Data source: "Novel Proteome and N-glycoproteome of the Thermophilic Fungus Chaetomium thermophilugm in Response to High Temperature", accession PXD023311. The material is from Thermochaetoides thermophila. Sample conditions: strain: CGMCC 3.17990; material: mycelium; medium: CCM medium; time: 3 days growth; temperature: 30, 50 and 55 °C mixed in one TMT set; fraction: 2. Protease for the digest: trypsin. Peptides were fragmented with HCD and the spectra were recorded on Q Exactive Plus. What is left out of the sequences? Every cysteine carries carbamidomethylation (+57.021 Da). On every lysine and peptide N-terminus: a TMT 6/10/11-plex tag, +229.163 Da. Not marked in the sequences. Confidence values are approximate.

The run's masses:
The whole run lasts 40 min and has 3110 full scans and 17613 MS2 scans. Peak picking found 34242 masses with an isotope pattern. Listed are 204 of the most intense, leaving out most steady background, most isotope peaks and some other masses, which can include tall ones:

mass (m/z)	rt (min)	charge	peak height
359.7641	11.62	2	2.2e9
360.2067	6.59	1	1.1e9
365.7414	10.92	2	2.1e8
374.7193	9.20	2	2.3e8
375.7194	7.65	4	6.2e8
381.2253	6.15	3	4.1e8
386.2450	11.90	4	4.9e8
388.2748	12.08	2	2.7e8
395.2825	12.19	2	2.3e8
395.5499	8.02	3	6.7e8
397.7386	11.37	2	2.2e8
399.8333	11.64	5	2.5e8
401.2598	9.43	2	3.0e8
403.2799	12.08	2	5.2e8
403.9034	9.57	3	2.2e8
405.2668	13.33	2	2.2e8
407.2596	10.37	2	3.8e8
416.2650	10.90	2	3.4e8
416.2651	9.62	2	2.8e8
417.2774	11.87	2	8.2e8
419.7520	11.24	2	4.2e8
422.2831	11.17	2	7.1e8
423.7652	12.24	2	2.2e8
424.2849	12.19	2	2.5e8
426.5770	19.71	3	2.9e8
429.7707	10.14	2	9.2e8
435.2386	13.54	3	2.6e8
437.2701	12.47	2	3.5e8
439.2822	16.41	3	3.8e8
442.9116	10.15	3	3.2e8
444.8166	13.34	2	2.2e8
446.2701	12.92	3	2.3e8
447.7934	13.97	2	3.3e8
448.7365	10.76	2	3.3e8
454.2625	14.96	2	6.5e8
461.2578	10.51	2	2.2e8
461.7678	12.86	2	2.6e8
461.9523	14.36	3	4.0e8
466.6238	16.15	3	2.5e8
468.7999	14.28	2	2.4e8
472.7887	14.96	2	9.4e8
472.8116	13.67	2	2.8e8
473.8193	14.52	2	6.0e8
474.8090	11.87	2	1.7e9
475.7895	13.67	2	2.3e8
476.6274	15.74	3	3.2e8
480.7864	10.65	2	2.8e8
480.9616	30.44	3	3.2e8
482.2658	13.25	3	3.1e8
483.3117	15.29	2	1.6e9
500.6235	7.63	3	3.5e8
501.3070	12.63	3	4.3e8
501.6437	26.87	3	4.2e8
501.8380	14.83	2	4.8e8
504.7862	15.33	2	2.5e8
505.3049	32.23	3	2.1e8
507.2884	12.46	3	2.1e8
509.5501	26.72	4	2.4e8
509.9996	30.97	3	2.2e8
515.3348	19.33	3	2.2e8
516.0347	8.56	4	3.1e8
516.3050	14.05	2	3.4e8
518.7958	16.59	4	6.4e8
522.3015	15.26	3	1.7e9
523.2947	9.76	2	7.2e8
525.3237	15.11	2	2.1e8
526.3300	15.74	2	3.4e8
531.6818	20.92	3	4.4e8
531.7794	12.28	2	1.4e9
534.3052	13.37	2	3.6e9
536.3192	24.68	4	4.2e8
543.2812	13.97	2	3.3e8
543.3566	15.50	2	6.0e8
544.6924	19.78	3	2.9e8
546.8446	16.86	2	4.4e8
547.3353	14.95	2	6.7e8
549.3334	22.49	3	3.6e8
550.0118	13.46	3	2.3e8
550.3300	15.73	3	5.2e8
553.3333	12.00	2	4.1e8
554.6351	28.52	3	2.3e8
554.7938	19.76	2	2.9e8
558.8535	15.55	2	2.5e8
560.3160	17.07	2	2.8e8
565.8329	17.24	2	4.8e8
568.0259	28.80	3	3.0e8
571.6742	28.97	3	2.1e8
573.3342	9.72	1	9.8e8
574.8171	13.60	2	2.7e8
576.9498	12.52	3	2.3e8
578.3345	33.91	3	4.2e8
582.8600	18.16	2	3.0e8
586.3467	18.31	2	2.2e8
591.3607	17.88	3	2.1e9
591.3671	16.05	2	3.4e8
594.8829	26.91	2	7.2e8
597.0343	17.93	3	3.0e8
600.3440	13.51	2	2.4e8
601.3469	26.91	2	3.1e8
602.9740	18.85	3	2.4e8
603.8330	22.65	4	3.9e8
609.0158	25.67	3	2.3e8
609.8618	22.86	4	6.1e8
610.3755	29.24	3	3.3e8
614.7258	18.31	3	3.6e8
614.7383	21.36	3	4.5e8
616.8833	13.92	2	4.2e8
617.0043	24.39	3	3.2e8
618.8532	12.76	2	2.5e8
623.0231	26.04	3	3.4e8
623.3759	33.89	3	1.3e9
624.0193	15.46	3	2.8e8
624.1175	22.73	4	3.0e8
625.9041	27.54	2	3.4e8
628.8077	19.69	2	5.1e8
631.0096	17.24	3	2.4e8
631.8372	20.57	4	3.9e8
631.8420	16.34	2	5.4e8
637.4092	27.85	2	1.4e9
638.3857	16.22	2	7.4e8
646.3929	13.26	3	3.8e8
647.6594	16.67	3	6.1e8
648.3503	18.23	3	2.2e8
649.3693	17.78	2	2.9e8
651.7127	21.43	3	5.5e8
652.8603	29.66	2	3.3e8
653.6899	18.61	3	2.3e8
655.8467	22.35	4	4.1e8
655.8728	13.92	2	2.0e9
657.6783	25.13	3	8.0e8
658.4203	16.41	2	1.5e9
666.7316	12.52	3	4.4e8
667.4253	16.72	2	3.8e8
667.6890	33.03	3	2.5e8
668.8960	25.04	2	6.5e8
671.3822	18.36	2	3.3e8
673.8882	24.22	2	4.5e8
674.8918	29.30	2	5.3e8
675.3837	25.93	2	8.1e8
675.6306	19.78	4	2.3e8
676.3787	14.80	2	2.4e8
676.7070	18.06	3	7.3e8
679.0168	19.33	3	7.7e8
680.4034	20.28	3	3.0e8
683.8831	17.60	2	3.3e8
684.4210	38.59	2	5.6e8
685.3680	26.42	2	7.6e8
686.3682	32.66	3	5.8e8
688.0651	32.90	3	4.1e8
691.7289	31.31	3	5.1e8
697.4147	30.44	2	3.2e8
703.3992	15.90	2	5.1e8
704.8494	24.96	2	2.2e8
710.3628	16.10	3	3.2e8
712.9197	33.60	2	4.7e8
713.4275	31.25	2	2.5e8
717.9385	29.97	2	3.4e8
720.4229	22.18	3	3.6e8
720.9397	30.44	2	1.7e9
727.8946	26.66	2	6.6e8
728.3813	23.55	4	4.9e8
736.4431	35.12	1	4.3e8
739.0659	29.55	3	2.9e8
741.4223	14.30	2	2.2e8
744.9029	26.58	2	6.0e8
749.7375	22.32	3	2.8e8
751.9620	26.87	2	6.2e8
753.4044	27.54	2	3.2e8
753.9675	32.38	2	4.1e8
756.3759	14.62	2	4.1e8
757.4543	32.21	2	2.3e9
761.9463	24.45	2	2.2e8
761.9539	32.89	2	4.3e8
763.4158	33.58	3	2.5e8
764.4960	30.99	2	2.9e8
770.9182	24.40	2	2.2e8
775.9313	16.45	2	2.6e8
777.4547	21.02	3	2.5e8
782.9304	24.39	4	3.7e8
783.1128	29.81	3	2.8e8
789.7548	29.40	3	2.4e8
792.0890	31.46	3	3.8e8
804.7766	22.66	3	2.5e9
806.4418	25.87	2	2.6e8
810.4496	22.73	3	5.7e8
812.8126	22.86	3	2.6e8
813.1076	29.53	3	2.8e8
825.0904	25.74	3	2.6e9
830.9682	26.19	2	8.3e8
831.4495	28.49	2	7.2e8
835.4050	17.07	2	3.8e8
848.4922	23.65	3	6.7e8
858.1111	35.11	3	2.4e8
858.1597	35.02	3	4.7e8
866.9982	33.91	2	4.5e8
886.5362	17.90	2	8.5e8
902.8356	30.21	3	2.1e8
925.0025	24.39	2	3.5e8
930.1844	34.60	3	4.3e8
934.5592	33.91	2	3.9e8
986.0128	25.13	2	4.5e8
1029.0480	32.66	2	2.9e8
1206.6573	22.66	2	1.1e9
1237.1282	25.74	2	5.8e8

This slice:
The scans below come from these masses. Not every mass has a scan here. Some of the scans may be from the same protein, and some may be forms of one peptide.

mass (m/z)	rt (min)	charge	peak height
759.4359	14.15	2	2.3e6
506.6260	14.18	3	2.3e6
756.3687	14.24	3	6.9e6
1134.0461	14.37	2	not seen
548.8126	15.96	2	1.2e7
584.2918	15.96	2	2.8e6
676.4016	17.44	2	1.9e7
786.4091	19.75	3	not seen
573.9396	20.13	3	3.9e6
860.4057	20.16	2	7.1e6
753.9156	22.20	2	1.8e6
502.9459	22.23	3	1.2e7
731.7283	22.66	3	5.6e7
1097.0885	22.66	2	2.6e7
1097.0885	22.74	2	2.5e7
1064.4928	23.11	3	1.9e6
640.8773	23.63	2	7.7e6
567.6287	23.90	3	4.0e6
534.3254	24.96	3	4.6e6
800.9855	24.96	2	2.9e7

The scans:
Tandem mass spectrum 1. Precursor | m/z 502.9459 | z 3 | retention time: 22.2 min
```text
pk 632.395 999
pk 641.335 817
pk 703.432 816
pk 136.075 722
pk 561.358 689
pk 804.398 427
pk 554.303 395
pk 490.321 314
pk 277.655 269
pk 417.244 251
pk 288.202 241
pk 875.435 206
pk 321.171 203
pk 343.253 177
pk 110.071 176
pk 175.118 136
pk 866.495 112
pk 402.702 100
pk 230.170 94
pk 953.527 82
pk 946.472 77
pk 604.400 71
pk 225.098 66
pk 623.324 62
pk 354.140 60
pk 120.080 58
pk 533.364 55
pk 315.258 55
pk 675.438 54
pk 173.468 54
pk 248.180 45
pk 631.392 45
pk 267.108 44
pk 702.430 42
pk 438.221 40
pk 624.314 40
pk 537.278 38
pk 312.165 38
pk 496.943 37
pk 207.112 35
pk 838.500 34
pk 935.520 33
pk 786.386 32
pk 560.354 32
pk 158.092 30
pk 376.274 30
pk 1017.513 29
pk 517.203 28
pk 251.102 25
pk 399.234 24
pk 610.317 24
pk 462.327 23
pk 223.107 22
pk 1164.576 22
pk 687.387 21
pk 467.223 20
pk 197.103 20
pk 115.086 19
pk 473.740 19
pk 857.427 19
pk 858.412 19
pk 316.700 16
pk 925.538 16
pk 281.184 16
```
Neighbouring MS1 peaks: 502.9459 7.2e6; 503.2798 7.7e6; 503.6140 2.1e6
Annotated peaks: 110.071 is immonium H, 120.080 is immonium F, 136.075 is immonium Y, 158.092 is y_1-17, 175.118 is y_1, 197.103 is SH-28 internal, 223.107 is YS-28 internal, 225.098 is SH internal, 230.170 is intact tag, 251.102 is YS internal, 267.108 is HE internal, 277.655 is y_4^2, 288.202 is y_2, 312.165 is y_5-18^2, 315.258 is a_1, 321.171 is y_5^2, 343.253 is b_1, 354.140 is SHE internal, 399.234 is y_3-18, 402.702 is y_6^2, 417.244 is y_3, 438.221 is y_7^2, 462.327 is a_2, 467.223 is SHEL internal, 473.740 is y_8^2, 490.321 is b_2, 496.943 is precursor-18^3, 517.203 is YSHE internal, 533.364 is a_3, 537.278 is y_4-17, 554.303 is y_4, 561.358 is b_3, 604.400 is a_4, 610.317 is b_9^2, 623.324 is y_5-18, 624.314 is y_5-17, 632.395 is b_4, 641.335 is y_5, 675.438 is a_5, 703.432 is b_5, 786.386 is y_6-18, 804.398 is y_6, 838.500 is a_6, 857.427 is y_7-18, 858.412 is y_7-17, 866.495 is b_6, 875.435 is y_7, 935.520 is b_7-18, 946.472 is y_8, 953.527 is b_7, 1017.513 is y_9, 1164.576 is y_10
Shortlist: {"IFAAAYSHELR": "99%"}
From: Large ribosomal subunit protein uL18 (HT_0063640, G0SEG2, Chaetomium thermophilum)

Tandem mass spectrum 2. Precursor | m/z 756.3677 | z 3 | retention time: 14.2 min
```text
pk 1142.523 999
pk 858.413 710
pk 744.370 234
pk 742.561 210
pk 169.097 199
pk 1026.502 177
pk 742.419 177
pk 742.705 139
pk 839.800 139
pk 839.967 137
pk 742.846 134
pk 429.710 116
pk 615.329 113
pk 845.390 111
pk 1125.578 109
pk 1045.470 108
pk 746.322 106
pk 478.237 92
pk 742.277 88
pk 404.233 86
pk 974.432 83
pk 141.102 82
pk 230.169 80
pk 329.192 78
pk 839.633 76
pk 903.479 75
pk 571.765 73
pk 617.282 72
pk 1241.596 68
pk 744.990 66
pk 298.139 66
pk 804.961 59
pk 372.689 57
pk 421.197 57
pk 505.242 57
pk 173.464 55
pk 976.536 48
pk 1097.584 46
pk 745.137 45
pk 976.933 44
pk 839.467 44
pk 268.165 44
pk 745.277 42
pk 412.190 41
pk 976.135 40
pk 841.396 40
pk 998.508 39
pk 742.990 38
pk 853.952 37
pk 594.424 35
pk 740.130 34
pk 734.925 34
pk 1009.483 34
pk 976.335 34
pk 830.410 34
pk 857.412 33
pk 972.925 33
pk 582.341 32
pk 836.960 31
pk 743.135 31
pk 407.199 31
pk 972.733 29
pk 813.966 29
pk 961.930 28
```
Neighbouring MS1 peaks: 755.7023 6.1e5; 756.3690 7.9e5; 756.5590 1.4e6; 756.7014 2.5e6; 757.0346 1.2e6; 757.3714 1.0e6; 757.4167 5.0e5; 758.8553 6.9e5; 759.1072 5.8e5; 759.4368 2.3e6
Annotated peaks: 141.102 is PA-28 internal, 169.097 is PA internal, 230.169 is intact tag, 268.165 is PAV internal, 298.139 is PAE internal, 329.192 is y_3, 404.233 is b_2, 571.765 is y_10^2, 615.329 is b_4, 617.282 is y_5, 744.370 is b_5, 746.322 is y_6, 845.390 is y_7, 858.413 is b_6, 974.432 is y_8, 998.508 is a_8, 1009.483 is b_8-17, 1026.502 is b_8, 1045.470 is y_9, 1125.578 is b_9, 1142.523 is y_10, 1241.596 is y_11
Shortlist: {"SSPNENPAVPAEVECQPGR": "99%"}
From: tRNA (uracil(54)-C(5))-methyltransferase (CTHT_0015880, G0S239, Chaetomium thermophilum)

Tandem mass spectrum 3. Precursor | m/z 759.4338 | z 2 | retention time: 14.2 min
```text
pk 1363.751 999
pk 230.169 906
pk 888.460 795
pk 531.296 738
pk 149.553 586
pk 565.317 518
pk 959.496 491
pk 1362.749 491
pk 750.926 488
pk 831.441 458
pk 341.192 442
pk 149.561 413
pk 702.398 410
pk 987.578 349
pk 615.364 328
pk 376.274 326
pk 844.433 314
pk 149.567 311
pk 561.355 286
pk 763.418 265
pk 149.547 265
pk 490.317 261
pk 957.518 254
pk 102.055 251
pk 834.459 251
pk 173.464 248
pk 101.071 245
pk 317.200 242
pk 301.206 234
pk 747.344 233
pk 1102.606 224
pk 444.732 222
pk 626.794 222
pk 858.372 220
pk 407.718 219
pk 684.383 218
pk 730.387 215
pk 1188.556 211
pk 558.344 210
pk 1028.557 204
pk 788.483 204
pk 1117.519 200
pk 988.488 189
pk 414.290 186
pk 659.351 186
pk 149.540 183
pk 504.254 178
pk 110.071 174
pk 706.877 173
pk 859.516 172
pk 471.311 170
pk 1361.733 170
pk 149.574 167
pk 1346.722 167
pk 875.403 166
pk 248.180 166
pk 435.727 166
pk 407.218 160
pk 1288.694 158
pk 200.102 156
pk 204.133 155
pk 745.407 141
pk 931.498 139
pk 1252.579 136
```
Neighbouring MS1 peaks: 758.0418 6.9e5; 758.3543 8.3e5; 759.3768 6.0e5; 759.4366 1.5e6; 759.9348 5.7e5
Annotated peaks: 101.071 is immonium Q, 230.169 is intact tag, 317.200 is b_1, 376.274 is y_1, 490.317 is y_2, 531.296 is b_3, 561.355 is y_3, 659.351 is b_4, 702.398 is a_5, 730.387 is b_5, 750.926 is precursor-17^2, 788.483 is y_5, 844.433 is b_6, 859.516 is y_6, 957.518 is b_7, 987.578 is y_7, 1028.557 is b_8, 1102.606 is y_8
Shortlist: {"SVDQANLANK": "99%"}
From: 5'-3' exoribonuclease (CTHT_0008830, G0S058, Chaetomium thermophilum)

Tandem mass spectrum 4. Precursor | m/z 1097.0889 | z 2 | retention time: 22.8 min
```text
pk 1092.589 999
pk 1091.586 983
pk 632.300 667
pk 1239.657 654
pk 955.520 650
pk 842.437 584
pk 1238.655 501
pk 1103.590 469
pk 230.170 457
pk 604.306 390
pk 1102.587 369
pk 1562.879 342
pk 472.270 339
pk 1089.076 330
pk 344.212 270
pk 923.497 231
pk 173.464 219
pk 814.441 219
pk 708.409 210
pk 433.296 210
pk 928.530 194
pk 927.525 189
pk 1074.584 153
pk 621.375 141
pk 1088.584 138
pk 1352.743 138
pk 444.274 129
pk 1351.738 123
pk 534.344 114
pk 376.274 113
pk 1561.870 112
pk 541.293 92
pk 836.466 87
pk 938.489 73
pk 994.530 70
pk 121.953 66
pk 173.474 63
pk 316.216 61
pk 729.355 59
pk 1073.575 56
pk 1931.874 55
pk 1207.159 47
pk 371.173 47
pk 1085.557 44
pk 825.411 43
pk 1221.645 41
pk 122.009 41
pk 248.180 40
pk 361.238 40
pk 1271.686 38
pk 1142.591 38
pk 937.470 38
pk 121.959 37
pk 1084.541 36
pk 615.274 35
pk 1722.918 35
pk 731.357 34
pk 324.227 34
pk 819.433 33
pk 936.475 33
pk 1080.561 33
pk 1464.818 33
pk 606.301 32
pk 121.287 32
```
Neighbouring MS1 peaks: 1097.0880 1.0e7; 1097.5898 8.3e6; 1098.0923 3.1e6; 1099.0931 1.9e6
Annotated peaks: 230.170 is intact tag, 316.216 is a_1, 324.227 is PLI internal, 344.212 is b_1, 371.173 is CPL internal, 376.274 is y_1, 433.296 is y_2, 444.274 is a_2, 472.270 is b_2, 534.344 is y_3, 604.306 is a_3, 615.274 is b_3-17, 621.375 is y_4, 632.300 is b_3, 708.409 is y_5, 729.355 is b_4, 814.441 is a_5, 819.433 is y_6-17, 825.411 is b_5-17, 836.466 is y_6, 842.437 is b_5, 923.497 is y_7, 927.525 is a_6, 928.530 is a_6 isotope, 938.489 is b_6-17, 955.520 is b_6, 994.530 is y_8, 1073.575 is y_9-18, 1085.557 is b_7-17, 1088.584 is precursor-17^2, 1091.586 is y_9, 1092.589 is y_9 isotope, 1102.587 is b_7, 1103.590 is b_7 isotope, 1238.655 is y_10, 1239.657 is y_10 isotope, 1351.738 is y_11, 1352.743 is y_11 isotope, 1464.818 is y_12, 1561.870 is y_13
Shortlist: {"NQCPLIFPASQSSTGK": "99%"}
From: Serine-type peptidase-like protein (CTHT_0045610, G0S9E9, Chaetomium thermophilum)

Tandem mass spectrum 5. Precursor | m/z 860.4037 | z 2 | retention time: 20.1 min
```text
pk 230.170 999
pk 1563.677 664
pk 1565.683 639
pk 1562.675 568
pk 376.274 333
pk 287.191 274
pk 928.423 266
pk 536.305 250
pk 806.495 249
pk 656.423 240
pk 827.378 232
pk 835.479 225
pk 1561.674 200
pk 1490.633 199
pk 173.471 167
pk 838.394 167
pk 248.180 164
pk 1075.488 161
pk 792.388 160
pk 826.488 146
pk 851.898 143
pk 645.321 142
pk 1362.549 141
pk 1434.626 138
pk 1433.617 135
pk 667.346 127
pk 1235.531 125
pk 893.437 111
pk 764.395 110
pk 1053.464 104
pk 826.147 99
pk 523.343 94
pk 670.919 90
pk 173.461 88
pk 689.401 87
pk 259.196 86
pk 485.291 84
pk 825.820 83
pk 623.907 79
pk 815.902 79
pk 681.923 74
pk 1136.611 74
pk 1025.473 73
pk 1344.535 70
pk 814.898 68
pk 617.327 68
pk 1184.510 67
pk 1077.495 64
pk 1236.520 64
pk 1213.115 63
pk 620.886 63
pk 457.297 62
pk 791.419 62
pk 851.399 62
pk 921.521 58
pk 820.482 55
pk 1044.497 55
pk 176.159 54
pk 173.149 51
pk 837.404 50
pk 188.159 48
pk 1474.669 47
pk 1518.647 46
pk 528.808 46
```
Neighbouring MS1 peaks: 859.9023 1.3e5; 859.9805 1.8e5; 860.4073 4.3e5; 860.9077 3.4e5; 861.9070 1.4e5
Annotated peaks: 230.170 is intact tag, 259.196 is a_1, 287.191 is b_1, 376.274 is y_1, 457.297 is a_3, 485.291 is b_3, 536.305 is y_2, 617.327 is a_4, 645.321 is b_4, 667.346 is y_3, 764.395 is a_5, 792.388 is b_5, 827.378 is y_4, 851.399 is precursor-18^2, 851.898 is precursor-17^2, 893.437 is b_6, 928.423 is y_5, 1025.473 is a_7, 1053.464 is b_7, 1075.488 is y_6, 1184.510 is b_8, 1235.531 is y_7, 1344.535 is b_9, 1433.617 is y_9, 1434.626 is y_9 isotope
Shortlist: {"GPTCFTCMCK": "99%"}
From: Vacuolar sorting protein Vps3844 C-terminal domain-containing protein (CTHT_0074560, G0SI55, Chaetomium thermophilum)

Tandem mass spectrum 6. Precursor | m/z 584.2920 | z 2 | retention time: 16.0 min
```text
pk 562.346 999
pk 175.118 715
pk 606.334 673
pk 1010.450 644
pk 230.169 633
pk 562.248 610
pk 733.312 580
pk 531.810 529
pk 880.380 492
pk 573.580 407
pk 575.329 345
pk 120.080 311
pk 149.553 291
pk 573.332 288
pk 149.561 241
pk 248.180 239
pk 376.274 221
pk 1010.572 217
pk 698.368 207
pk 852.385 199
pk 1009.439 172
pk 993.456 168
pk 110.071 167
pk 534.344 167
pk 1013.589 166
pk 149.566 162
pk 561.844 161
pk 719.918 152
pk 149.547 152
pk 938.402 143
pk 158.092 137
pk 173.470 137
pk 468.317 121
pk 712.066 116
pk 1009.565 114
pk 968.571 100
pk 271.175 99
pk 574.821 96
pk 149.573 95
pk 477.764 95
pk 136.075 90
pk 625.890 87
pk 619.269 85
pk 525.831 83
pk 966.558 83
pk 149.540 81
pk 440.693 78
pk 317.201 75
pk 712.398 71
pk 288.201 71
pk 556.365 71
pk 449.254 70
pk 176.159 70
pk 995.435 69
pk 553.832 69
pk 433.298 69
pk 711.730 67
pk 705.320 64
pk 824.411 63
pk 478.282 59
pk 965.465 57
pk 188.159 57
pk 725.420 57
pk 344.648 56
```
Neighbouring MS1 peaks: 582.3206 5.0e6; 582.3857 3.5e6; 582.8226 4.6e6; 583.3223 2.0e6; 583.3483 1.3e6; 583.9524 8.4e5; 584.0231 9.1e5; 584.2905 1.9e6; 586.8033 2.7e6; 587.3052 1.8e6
Annotated peaks: 120.080 is immonium F, 158.092 is y_1-17, 175.118 is y_1, 230.169 is intact tag, 271.175 is y_2-17, 288.201 is y_2, 562.248 is b_3, 606.334 is y_5, 619.269 is b_4, 705.320 is a_5, 733.312 is b_5, 852.385 is a_6, 880.380 is b_6, 965.465 is a_7, 993.456 is b_7
Shortlist: {"GCDGNFLR": "98%"}
From: tRNA (uracil(54)-C(5))-methyltransferase (CTHT_0015880, G0S239, Chaetomium thermophilum)

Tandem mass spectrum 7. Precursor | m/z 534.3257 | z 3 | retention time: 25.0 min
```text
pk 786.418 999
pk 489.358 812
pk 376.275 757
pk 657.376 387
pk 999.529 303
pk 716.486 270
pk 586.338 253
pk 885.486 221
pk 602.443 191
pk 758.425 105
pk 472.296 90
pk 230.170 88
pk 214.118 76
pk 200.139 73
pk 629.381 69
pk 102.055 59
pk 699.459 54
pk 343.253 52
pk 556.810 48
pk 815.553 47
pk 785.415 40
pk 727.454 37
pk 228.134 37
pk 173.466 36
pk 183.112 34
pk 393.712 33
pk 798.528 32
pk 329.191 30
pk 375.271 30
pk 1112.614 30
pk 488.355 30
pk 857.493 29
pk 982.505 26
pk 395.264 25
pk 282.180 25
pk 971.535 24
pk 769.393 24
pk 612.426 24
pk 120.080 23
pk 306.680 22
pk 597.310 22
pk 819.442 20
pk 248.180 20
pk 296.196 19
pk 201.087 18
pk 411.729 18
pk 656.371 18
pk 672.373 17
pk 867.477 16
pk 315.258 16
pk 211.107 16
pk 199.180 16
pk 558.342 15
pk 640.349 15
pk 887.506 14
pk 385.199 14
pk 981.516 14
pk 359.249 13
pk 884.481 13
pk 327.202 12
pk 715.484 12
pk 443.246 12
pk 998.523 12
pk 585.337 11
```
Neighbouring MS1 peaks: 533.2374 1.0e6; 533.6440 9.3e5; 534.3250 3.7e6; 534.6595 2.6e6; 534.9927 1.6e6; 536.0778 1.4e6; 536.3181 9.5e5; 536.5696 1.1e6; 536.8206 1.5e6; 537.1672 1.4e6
Annotated peaks: 102.055 is immonium E, 200.139 is NL-28 internal, 201.087 is AE internal, 214.118 is VN internal, 228.134 is NL internal, 230.170 is intact tag, 315.258 is a_1, 327.202 is VNL internal, 343.253 is b_1, 359.249 is y_1-17, 376.275 is y_1, 472.296 is b_2, 489.358 is y_2, 558.342 is a_3, 586.338 is b_3, 602.443 is y_3, 629.381 is a_4, 640.349 is b_4-17, 657.376 is b_4, 699.459 is y_4-17, 716.486 is y_4, 758.425 is a_5, 769.393 is b_5-17, 786.418 is b_5, 798.528 is y_5-17, 815.553 is y_5, 857.493 is a_6, 867.477 is b_6-18, 885.486 is b_6, 971.535 is a_7, 981.516 is b_7-18, 982.505 is b_7-17, 999.529 is b_7, 1112.614 is b_8
Shortlist: {"LENAEVNLIK": "99%"}
From: Putative phosphate metabolism protein (CTHT_0037950, G0S887, Chaetomium thermophilum)
Probable co-eluting peptide: AIEEFIAPNGPGR, 3+, precursor 533.96. Ions: 329.191 is y_3, 597.310 is y_6, 672.373 is b_4, 819.442 is b_5

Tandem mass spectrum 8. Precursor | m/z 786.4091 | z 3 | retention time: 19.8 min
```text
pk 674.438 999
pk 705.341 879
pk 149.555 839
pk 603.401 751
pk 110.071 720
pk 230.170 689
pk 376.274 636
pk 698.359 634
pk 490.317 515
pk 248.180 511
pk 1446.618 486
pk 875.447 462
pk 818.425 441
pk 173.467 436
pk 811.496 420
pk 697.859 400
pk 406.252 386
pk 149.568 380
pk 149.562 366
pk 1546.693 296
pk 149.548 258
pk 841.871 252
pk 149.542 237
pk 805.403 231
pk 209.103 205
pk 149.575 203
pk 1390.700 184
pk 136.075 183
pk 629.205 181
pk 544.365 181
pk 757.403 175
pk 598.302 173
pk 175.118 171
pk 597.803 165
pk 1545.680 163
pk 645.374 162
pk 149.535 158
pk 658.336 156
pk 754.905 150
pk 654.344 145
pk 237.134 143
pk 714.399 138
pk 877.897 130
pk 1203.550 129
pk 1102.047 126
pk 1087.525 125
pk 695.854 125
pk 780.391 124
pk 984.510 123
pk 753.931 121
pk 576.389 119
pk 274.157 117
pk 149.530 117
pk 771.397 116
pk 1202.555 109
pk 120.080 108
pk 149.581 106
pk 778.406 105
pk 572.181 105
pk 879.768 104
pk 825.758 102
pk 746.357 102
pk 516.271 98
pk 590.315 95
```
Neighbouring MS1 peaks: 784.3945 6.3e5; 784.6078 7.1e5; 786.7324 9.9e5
Annotated peaks: 110.071 is immonium H, 209.103 is HA internal, 230.170 is intact tag, 237.134 is VH internal, 376.274 is y_1, 406.252 is y_5^2, 490.317 is y_2, 572.181 is PDDED internal, 590.315 is b_4, 603.401 is y_3, 674.438 is y_4, 705.341 is b_5, 780.391 is precursor-17^3, 811.496 is y_5, 818.425 is b_6, 841.871 is b_14^2, 875.447 is b_7, 1087.525 is b_9, 1202.555 is b_10, 1203.550 is b_10 isotope, 1446.618 is b_12, 1545.680 is b_13, 1546.693 is b_13 isotope
Shortlist: {"GTAMDIGPDDEDVHALNK via the M+1 peak": "90%"}
From: Serine-type peptidase-like protein (CTHT_0045610, G0S9E9, Chaetomium thermophilum)

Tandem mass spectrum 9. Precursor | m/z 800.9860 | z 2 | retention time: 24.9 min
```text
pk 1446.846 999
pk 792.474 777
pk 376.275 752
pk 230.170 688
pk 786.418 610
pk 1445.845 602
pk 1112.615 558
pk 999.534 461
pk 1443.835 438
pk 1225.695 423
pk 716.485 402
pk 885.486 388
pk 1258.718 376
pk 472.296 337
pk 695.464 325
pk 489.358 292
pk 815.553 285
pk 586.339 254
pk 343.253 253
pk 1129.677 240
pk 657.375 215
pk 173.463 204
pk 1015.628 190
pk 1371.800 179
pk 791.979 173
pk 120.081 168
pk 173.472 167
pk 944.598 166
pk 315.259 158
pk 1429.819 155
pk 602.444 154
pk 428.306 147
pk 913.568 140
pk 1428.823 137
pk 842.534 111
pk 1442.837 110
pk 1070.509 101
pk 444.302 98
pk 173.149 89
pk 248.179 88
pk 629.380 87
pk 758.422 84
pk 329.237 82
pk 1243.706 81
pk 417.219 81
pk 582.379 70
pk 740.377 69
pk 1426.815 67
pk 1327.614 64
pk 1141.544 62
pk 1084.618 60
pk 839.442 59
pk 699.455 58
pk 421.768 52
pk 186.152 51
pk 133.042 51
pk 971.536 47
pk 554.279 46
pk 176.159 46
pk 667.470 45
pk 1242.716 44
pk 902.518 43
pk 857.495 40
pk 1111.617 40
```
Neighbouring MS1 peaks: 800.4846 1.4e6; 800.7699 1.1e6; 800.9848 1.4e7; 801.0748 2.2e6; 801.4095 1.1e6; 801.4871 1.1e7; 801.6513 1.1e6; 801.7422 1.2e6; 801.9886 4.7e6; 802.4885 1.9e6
Same neutral mass as scan 7, in a different charge state and at about the same time. Recurring here: scan 7's b_6, b_7, b_8, y_1, y_2, y_3, y_4 and y_5.
Annotated peaks: 230.170 is intact tag, 315.259 is a_1, 343.253 is b_1, 376.275 is y_1, 444.302 is a_2, 472.296 is b_2, 489.358 is y_2, 586.339 is b_3, 602.444 is y_3, 629.380 is a_4, 657.375 is b_4, 699.455 is y_4-17, 716.485 is y_4, 758.422 is a_5, 786.418 is b_5, 791.979 is precursor-18^2, 792.474 is precursor-17^2, 815.553 is y_5, 857.495 is a_6, 885.486 is b_6, 944.598 is y_6, 971.536 is a_7, 999.534 is b_7, 1015.628 is y_7, 1084.618 is a_8, 1112.615 is b_8, 1129.677 is y_8, 1225.695 is b_9, 1258.718 is y_9
Shortlist: {"LENAEVNLIK": "99%"}
From: Putative phosphate metabolism protein (CTHT_0037950, G0S887, Chaetomium thermophilum)

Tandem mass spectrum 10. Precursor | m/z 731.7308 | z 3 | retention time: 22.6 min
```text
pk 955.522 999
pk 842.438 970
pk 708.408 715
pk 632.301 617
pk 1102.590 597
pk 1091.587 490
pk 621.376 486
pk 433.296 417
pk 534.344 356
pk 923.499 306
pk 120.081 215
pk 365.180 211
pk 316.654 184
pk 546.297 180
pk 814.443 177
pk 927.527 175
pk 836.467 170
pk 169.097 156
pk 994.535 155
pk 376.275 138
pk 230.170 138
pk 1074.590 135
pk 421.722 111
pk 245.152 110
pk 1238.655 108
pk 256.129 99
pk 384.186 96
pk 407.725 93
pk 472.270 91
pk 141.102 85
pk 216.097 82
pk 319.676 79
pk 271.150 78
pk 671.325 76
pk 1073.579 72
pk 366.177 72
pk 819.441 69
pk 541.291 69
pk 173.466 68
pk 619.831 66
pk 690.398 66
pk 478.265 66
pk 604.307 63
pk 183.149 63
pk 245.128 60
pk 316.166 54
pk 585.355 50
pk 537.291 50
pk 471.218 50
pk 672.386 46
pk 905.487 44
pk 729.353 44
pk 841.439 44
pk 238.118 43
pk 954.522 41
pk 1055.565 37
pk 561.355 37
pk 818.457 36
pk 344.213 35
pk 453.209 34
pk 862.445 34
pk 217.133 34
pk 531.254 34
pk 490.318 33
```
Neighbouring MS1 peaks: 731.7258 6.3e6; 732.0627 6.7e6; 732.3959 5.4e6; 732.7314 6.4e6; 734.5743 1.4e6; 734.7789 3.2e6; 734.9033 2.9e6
The same neutral mass as scan 4, at another charge and at about the same time. Shared peaks include that scan's y_3, y_4, y_5, y_6, y_7, y_8, y_9 and y_10.
Annotated peaks: 120.081 is immonium F, 141.102 is PA-28 internal, 169.097 is PA internal, 216.097 is SQ internal, 217.133 is FP-28 internal, 230.170 is intact tag, 238.118 is PAS-18 internal, 245.128 is FP internal, 256.129 is PAS internal, 316.166 is FPA internal, 344.213 is b_1, 376.275 is y_1, 384.186 is PASQ internal, 433.296 is y_2, 471.218 is PASQS internal, 472.270 is b_2, 534.344 is y_3, 537.291 is y_9-18^2, 546.297 is y_9^2, 604.307 is a_3, 619.831 is y_10^2, 621.376 is y_4, 632.301 is b_3, 690.398 is y_5-18, 708.408 is y_5, 729.353 is b_4, 814.443 is a_5, 818.457 is y_6-18, 819.441 is y_6-17, 836.467 is y_6, 842.438 is b_5, 905.487 is y_7-18, 923.499 is y_7, 927.527 is a_6, 955.522 is b_6, 994.535 is y_8, 1073.579 is y_9-18, 1074.590 is a_7, 1091.587 is y_9, 1102.590 is b_7, 1238.655 is y_10
Shortlist: {"NQCPLIFPASQSSTGK": "99%"}
From: Serine-type peptidase-like protein (CTHT_0045610, G0S9E9, Chaetomium thermophilum)

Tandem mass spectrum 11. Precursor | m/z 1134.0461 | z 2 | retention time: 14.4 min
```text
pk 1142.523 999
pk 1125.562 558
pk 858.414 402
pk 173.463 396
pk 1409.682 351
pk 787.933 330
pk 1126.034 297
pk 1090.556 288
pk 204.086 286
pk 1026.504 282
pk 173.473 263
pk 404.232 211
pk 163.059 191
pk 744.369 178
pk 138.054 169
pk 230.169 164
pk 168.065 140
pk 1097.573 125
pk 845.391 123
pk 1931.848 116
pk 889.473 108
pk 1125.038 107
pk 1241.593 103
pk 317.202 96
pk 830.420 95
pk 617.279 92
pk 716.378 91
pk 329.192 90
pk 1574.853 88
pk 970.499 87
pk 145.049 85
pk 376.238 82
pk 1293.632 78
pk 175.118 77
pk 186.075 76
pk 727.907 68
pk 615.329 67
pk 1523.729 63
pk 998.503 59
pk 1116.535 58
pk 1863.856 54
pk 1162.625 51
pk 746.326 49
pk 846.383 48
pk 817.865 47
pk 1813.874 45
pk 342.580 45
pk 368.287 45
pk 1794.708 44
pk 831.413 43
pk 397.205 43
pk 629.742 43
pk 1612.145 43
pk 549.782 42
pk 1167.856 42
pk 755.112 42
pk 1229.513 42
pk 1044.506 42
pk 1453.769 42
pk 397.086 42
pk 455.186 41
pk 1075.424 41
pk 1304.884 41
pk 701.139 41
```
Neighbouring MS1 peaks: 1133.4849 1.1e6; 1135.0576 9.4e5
Same neutral mass as scan 2, at another charge and at about the same time. The peaks in common include that scan's b_8, b_9, y_3, y_5, y_6, y_7, y_10 and y_11.
Annotated peaks: 175.118 is y_1, 230.169 is intact tag, 317.202 is b_1, 329.192 is y_3, 376.238 is a_2, 397.205 is VPAE internal, 404.232 is b_2, 455.186 is PNEN internal, 615.329 is b_4, 617.279 is y_5, 716.378 is a_5, 744.369 is b_5, 746.326 is y_6, 830.420 is a_6, 845.391 is y_7, 858.414 is b_6, 998.503 is a_8, 1026.504 is b_8, 1097.573 is a_9, 1125.038 is precursor-18^2, 1125.562 is b_9, 1142.523 is y_10, 1241.593 is y_11, 1409.682 is y_13, 1523.729 is y_14, 1863.856 is y_17
Shortlist: {"SSPNENPAVPAEVECQPGR": "99%"}
From: tRNA (uracil(54)-C(5))-methyltransferase (CTHT_0015880, G0S239, Chaetomium thermophilum)

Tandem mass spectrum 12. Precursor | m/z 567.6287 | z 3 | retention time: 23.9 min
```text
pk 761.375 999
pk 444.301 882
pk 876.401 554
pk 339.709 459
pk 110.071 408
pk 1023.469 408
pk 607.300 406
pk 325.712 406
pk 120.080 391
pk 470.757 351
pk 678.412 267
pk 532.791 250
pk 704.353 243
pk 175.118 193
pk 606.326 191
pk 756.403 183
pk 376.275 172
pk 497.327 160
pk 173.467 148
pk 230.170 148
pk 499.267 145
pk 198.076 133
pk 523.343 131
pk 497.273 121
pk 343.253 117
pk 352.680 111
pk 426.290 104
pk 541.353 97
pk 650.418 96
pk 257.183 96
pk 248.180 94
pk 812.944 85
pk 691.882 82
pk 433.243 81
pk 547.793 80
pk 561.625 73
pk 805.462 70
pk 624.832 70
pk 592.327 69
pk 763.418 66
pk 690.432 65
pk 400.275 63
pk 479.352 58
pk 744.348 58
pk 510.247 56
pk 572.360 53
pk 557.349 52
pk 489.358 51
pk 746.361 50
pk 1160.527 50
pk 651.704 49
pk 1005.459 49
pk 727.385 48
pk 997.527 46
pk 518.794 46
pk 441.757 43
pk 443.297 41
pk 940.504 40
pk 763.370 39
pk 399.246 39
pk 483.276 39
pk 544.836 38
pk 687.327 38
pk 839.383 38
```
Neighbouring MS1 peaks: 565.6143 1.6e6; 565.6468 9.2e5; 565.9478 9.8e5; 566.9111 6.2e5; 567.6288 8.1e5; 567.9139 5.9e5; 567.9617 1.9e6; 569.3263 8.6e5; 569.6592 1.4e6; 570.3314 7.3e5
Annotated peaks: 110.071 is immonium H, 120.080 is immonium F, 175.118 is y_1, 230.170 is intact tag, 339.709 is b_4^2, 343.253 is b_1, 352.680 is y_6^2, 426.290 is b_2-18, 444.301 is b_2, 470.757 is b_6^2, 499.267 is b_7^2, 510.247 is y_4, 523.343 is b_3-18, 541.353 is b_3, 547.793 is b_8^2, 561.625 is precursor-18^3, 607.300 is y_5, 624.832 is b_10^2, 650.418 is a_4, 678.412 is b_4, 687.327 is y_6-17, 704.353 is y_6, 744.348 is y_7-17, 761.375 is y_7, 876.401 is y_8, 940.504 is b_6, 997.527 is b_7, 1005.459 is y_9-18, 1023.469 is y_9, 1160.527 is y_10
Shortlist: {"LTPHFDGPPGMFR": "99%"}
From: tRNA (uracil(54)-C(5))-methyltransferase (CTHT_0015880, G0S239, Chaetomium thermophilum)

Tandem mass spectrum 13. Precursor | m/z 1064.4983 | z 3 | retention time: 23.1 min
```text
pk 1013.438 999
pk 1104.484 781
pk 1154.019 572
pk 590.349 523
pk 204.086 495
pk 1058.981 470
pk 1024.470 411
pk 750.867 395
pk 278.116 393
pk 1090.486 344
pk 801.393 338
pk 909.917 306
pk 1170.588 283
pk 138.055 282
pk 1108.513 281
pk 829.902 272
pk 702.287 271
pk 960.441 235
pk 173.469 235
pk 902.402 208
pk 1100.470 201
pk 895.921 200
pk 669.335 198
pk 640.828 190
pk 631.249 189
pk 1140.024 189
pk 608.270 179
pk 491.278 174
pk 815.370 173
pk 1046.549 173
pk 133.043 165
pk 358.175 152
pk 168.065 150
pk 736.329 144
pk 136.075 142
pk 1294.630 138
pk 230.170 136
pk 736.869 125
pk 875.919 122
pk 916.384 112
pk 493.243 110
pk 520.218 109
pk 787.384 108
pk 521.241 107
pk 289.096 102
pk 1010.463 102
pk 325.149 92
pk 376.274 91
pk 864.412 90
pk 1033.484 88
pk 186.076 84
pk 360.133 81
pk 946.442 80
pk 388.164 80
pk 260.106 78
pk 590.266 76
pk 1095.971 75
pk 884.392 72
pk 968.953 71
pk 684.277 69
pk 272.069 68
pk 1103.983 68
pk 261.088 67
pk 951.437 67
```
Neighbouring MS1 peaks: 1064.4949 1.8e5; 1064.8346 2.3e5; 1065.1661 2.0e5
Annotated peaks: 138.055 is HexNAc fragment oxonium, 168.065 is HexNAc-2H2O oxonium, 186.076 is HexNAc-H2O oxonium, 204.086 is HexNAc oxonium, 230.170 is intact tag, 376.274 is y_1, 491.278 is b_2, 590.349 is b_3, 1010.463 is Y5^3, 1046.549 is b_7, 1170.588 is Y1^2
Shortlist: {"NFVPPFDPSGN[Glycan:HexNAc2Hex4]SSADK": "90%"}
From: Serine-type peptidase-like protein (CTHT_0045610, G0S9E9, Chaetomium thermophilum)

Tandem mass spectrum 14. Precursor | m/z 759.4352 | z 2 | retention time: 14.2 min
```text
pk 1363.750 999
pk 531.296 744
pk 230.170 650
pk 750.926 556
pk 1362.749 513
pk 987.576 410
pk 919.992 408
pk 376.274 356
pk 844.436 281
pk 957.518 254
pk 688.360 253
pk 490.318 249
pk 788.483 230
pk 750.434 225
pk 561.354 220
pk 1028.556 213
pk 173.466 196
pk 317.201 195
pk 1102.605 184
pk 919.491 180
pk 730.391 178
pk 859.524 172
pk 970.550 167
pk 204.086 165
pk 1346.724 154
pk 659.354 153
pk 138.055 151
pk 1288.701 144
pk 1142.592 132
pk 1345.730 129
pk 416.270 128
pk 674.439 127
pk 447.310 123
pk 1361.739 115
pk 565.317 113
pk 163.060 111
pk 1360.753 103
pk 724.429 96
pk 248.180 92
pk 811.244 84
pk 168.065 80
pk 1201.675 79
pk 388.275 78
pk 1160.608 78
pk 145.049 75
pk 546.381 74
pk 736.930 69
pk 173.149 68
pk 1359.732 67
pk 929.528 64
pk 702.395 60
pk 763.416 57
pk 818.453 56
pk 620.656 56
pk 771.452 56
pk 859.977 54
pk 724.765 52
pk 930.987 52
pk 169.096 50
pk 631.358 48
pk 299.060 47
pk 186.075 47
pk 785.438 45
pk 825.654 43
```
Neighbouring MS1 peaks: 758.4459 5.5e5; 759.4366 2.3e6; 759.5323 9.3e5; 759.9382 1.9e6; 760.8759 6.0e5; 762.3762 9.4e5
Same precursor as scan 3 and at about the same time. Shared peaks include scan 3's b_8, y_1, y_2, y_3, y_5, y_6, y_7 and y_8.
Annotated peaks: 230.170 is intact tag, 317.201 is b_1, 376.274 is y_1, 388.275 is a_2, 416.270 is b_2, 490.318 is y_2, 531.296 is b_3, 561.354 is y_3, 631.358 is a_4, 659.354 is b_4, 674.439 is y_4, 702.395 is a_5, 730.391 is b_5, 750.434 is precursor-18^2, 750.926 is precursor-17^2, 771.452 is y_5-17, 788.483 is y_5, 844.436 is b_6, 859.524 is y_6, 929.528 is a_7, 957.518 is b_7, 970.550 is y_7-17, 987.576 is y_7, 1028.556 is b_8, 1102.605 is y_8, 1142.592 is b_9, 1201.675 is y_9
Shortlist: {"SVDQANLANK": "99%"}
From: 5'-3' exoribonuclease (CTHT_0008830, G0S058, Chaetomium thermophilum)

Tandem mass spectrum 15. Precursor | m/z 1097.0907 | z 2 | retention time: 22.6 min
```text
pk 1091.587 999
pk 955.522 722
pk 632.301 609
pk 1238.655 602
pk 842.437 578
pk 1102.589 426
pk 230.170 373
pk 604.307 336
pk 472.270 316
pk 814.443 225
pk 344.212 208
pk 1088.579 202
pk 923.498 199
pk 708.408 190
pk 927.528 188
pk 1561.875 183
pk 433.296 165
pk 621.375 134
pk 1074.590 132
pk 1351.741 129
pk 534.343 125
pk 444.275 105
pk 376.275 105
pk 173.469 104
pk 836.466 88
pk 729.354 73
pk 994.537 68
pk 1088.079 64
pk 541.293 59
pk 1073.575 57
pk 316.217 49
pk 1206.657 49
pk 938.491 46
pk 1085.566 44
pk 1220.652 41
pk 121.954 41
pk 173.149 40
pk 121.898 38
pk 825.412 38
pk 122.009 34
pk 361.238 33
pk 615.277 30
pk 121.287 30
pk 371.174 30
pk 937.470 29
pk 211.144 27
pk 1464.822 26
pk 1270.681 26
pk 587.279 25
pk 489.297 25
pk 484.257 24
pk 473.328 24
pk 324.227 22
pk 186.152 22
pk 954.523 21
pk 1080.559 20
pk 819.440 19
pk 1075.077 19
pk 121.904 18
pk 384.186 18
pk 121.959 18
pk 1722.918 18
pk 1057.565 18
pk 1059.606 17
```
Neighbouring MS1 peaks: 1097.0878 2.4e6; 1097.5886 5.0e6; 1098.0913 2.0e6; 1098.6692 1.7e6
Same precursor as scan 4 and at about the same time. Shared peaks include that scan's y_6, y_7, y_8, y_9, y_10, y_11, y_12 and y_13.
Annotated peaks: 211.144 is PL internal, 230.170 is intact tag, 316.217 is a_1, 324.227 is PLI internal, 344.212 is b_1, 371.174 is CPL internal, 376.275 is y_1, 384.186 is PASQ internal, 433.296 is y_2, 444.275 is a_2, 472.270 is b_2, 484.257 is CPLI internal, 534.343 is y_3, 604.307 is a_3, 615.277 is b_3-17, 621.375 is y_4, 632.301 is b_3, 708.408 is y_5, 729.354 is b_4, 814.443 is a_5, 819.440 is y_6-17, 825.412 is b_5-17, 836.466 is y_6, 842.437 is b_5, 923.498 is y_7, 927.528 is a_6, 938.491 is b_6-17, 955.522 is b_6, 994.537 is y_8, 1073.575 is y_9-18, 1074.590 is a_7, 1085.566 is b_7-17, 1088.079 is precursor-18^2, 1088.579 is precursor-17^2, 1091.587 is y_9, 1102.589 is b_7, 1220.652 is y_10-18, 1238.655 is y_10, 1270.681 is b_9, 1351.741 is y_11, 1464.822 is y_12, 1561.875 is y_13
Shortlist: {"NQCPLIFPASQSSTGK": "99%"}
From: Serine-type peptidase-like protein (CTHT_0045610, G0S9E9, Chaetomium thermophilum)

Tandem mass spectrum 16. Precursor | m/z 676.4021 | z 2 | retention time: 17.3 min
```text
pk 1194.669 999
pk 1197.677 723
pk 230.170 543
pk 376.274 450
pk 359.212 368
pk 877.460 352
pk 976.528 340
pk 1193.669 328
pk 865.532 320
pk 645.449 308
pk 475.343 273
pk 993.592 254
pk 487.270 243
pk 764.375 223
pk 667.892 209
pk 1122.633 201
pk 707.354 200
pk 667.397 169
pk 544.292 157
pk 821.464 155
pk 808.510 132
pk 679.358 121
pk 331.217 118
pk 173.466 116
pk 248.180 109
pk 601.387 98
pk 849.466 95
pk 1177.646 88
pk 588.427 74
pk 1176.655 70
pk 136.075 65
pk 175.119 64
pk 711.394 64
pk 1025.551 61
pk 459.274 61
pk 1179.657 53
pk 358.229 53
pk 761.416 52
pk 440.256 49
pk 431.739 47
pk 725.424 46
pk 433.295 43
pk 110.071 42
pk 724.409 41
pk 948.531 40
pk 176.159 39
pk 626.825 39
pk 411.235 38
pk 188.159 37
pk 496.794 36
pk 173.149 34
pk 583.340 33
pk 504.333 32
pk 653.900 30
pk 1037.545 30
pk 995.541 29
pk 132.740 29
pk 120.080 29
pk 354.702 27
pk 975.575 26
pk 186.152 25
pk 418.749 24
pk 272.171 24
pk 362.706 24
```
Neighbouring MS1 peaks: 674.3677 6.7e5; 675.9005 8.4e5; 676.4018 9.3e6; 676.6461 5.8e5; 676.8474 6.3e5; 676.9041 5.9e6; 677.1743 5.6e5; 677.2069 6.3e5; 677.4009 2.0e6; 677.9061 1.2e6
Annotated peaks: 136.075 is immonium Y, 230.170 is intact tag, 331.217 is a_1, 359.212 is b_1, 376.274 is y_1, 459.274 is a_2, 475.343 is y_2, 487.270 is b_2, 544.292 is b_3, 588.427 is y_3, 645.449 is y_4, 667.397 is precursor-18^2, 667.892 is precursor-17^2, 679.358 is a_4, 707.354 is b_4, 764.375 is b_5, 808.510 is y_5, 849.466 is a_6, 865.532 is y_6, 877.460 is b_6, 948.531 is a_7, 976.528 is b_7, 993.592 is y_7
Shortlist: {"EQGYGIVK": "99%"}
From: FAR1 domain-containing protein (CTHT_0071410, G0SFM8, Chaetomium thermophilum)

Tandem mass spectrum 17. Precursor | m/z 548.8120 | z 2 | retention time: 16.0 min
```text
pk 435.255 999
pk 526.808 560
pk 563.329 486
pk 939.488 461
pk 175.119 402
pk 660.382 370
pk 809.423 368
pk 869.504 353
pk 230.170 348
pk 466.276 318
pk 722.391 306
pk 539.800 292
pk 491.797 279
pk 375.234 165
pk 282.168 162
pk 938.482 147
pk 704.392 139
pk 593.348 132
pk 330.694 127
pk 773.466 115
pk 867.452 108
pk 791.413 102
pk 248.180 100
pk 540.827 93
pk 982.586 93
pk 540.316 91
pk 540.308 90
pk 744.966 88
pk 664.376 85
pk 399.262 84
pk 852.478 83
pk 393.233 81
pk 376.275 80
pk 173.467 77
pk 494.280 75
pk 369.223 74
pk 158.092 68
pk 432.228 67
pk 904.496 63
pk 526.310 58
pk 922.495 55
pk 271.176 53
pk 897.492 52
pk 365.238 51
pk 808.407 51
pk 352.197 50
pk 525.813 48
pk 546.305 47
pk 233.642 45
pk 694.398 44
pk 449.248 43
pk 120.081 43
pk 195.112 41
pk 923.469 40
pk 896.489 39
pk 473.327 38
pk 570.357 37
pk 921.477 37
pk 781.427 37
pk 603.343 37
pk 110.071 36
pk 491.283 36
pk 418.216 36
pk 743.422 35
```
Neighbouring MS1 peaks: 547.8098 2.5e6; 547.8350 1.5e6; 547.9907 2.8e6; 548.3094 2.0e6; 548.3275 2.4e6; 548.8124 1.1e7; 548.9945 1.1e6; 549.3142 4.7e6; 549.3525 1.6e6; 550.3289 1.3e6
Annotated peaks: 158.092 is y_1-17, 175.119 is y_1, 230.170 is intact tag, 271.176 is y_2-17, 365.238 is a_1, 375.234 is y_3, 393.233 is b_1, 494.280 is b_2, 593.348 is b_3, 603.343 is y_5, 694.398 is a_4, 704.392 is y_6, 722.391 is b_4, 781.427 is a_5, 791.413 is b_5-18, 809.423 is b_5, 904.496 is b_6-18
Shortlist: {"YTVESIR": "99%"}
From: tRNA (uracil(54)-C(5))-methyltransferase (CTHT_0015880, G0S239, Chaetomium thermophilum)
Probable co-eluting peptide: RGPLTDLPPPPPR, 3+, precursor 547.99. Ions: 369.223 is y_3, 466.276 is y_4, 563.329 is y_5, 660.382 is y_6, 773.466 is y_7, 869.504 is b_6, 982.586 is b_7

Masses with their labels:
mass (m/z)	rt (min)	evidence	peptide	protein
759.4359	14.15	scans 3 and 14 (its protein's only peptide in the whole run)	SVDQANLANK	5'-3' exoribonuclease (G0S058) (rests on one peptide)
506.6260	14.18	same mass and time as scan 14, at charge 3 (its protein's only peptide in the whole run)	SVDQANLANK	5'-3' exoribonuclease (G0S058) (rests on one peptide)
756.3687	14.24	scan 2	SSPNENPAVPAEVECQPGR	tRNA (uracil(54)-C(5))-methyltransferase (G0S239)
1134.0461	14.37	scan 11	SSPNENPAVPAEVECQPGR	tRNA (uracil(54)-C(5))-methyltransferase (G0S239)
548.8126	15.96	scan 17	YTVESIR	tRNA (uracil(54)-C(5))-methyltransferase (G0S239)
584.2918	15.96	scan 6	GCDGNFLR	tRNA (uracil(54)-C(5))-methyltransferase (G0S239)
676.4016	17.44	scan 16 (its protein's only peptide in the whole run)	EQGYGIVK	FAR1 domain-containing protein (G0SFM8) (rests on one peptide)
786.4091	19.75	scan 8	GTAMDIGPDDEDVHALNK via the M+1 peak	Serine-type peptidase-like protein (G0S9E9)
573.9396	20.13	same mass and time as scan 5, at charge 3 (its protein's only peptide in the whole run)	GPTCFTCMCK	Vacuolar sorting protein Vps3844 C-terminal domain-containing protein (G0SI55) (rests on one peptide)
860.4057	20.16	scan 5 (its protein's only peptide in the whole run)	GPTCFTCMCK	Vacuolar sorting protein Vps3844 C-terminal domain-containing protein (G0SI55) (rests on one peptide)
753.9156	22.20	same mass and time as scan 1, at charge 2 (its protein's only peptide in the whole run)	IFAAAYSHELR	HT_0063640 (rests on one peptide)
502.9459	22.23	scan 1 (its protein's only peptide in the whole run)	IFAAAYSHELR	HT_0063640 (rests on one peptide)
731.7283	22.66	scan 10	NQCPLIFPASQSSTGK	Serine-type peptidase-like protein (G0S9E9)
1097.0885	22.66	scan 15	NQCPLIFPASQSSTGK	Serine-type peptidase-like protein (G0S9E9)
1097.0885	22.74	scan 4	NQCPLIFPASQSSTGK	Serine-type peptidase-like protein (G0S9E9)
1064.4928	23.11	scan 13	NFVPPFDPSGN[Glycan:HexNAc2Hex4]SSADK	Serine-type peptidase-like protein (G0S9E9)
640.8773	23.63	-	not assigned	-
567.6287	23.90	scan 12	LTPHFDGPPGMFR	tRNA (uracil(54)-C(5))-methyltransferase (G0S239)
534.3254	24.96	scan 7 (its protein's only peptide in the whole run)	LENAEVNLIK	Putative phosphate metabolism protein (G0S887) (rests on one peptide)
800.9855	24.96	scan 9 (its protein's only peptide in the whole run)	LENAEVNLIK	Putative phosphate metabolism protein (G0S887) (rests on one peptide)

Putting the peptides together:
- Scans 2, 6, 11, 12 and 17: 4 peptides of tRNA (uracil(54)-C(5))-methyltransferase (CTHT_0015880, G0S239, Chaetomium thermophilum). These scans cover residues 232-244, 296-314, 471-478 and 516-522 of its 544 residues.
- Scans 4, 8, 10, 13 and 15: 3 peptides of Serine-type peptidase-like protein (CTHT_0045610, G0S9E9, Chaetomium thermophilum). These scans cover residues 26-43, 161-176 and 421-436 of its 551 residues.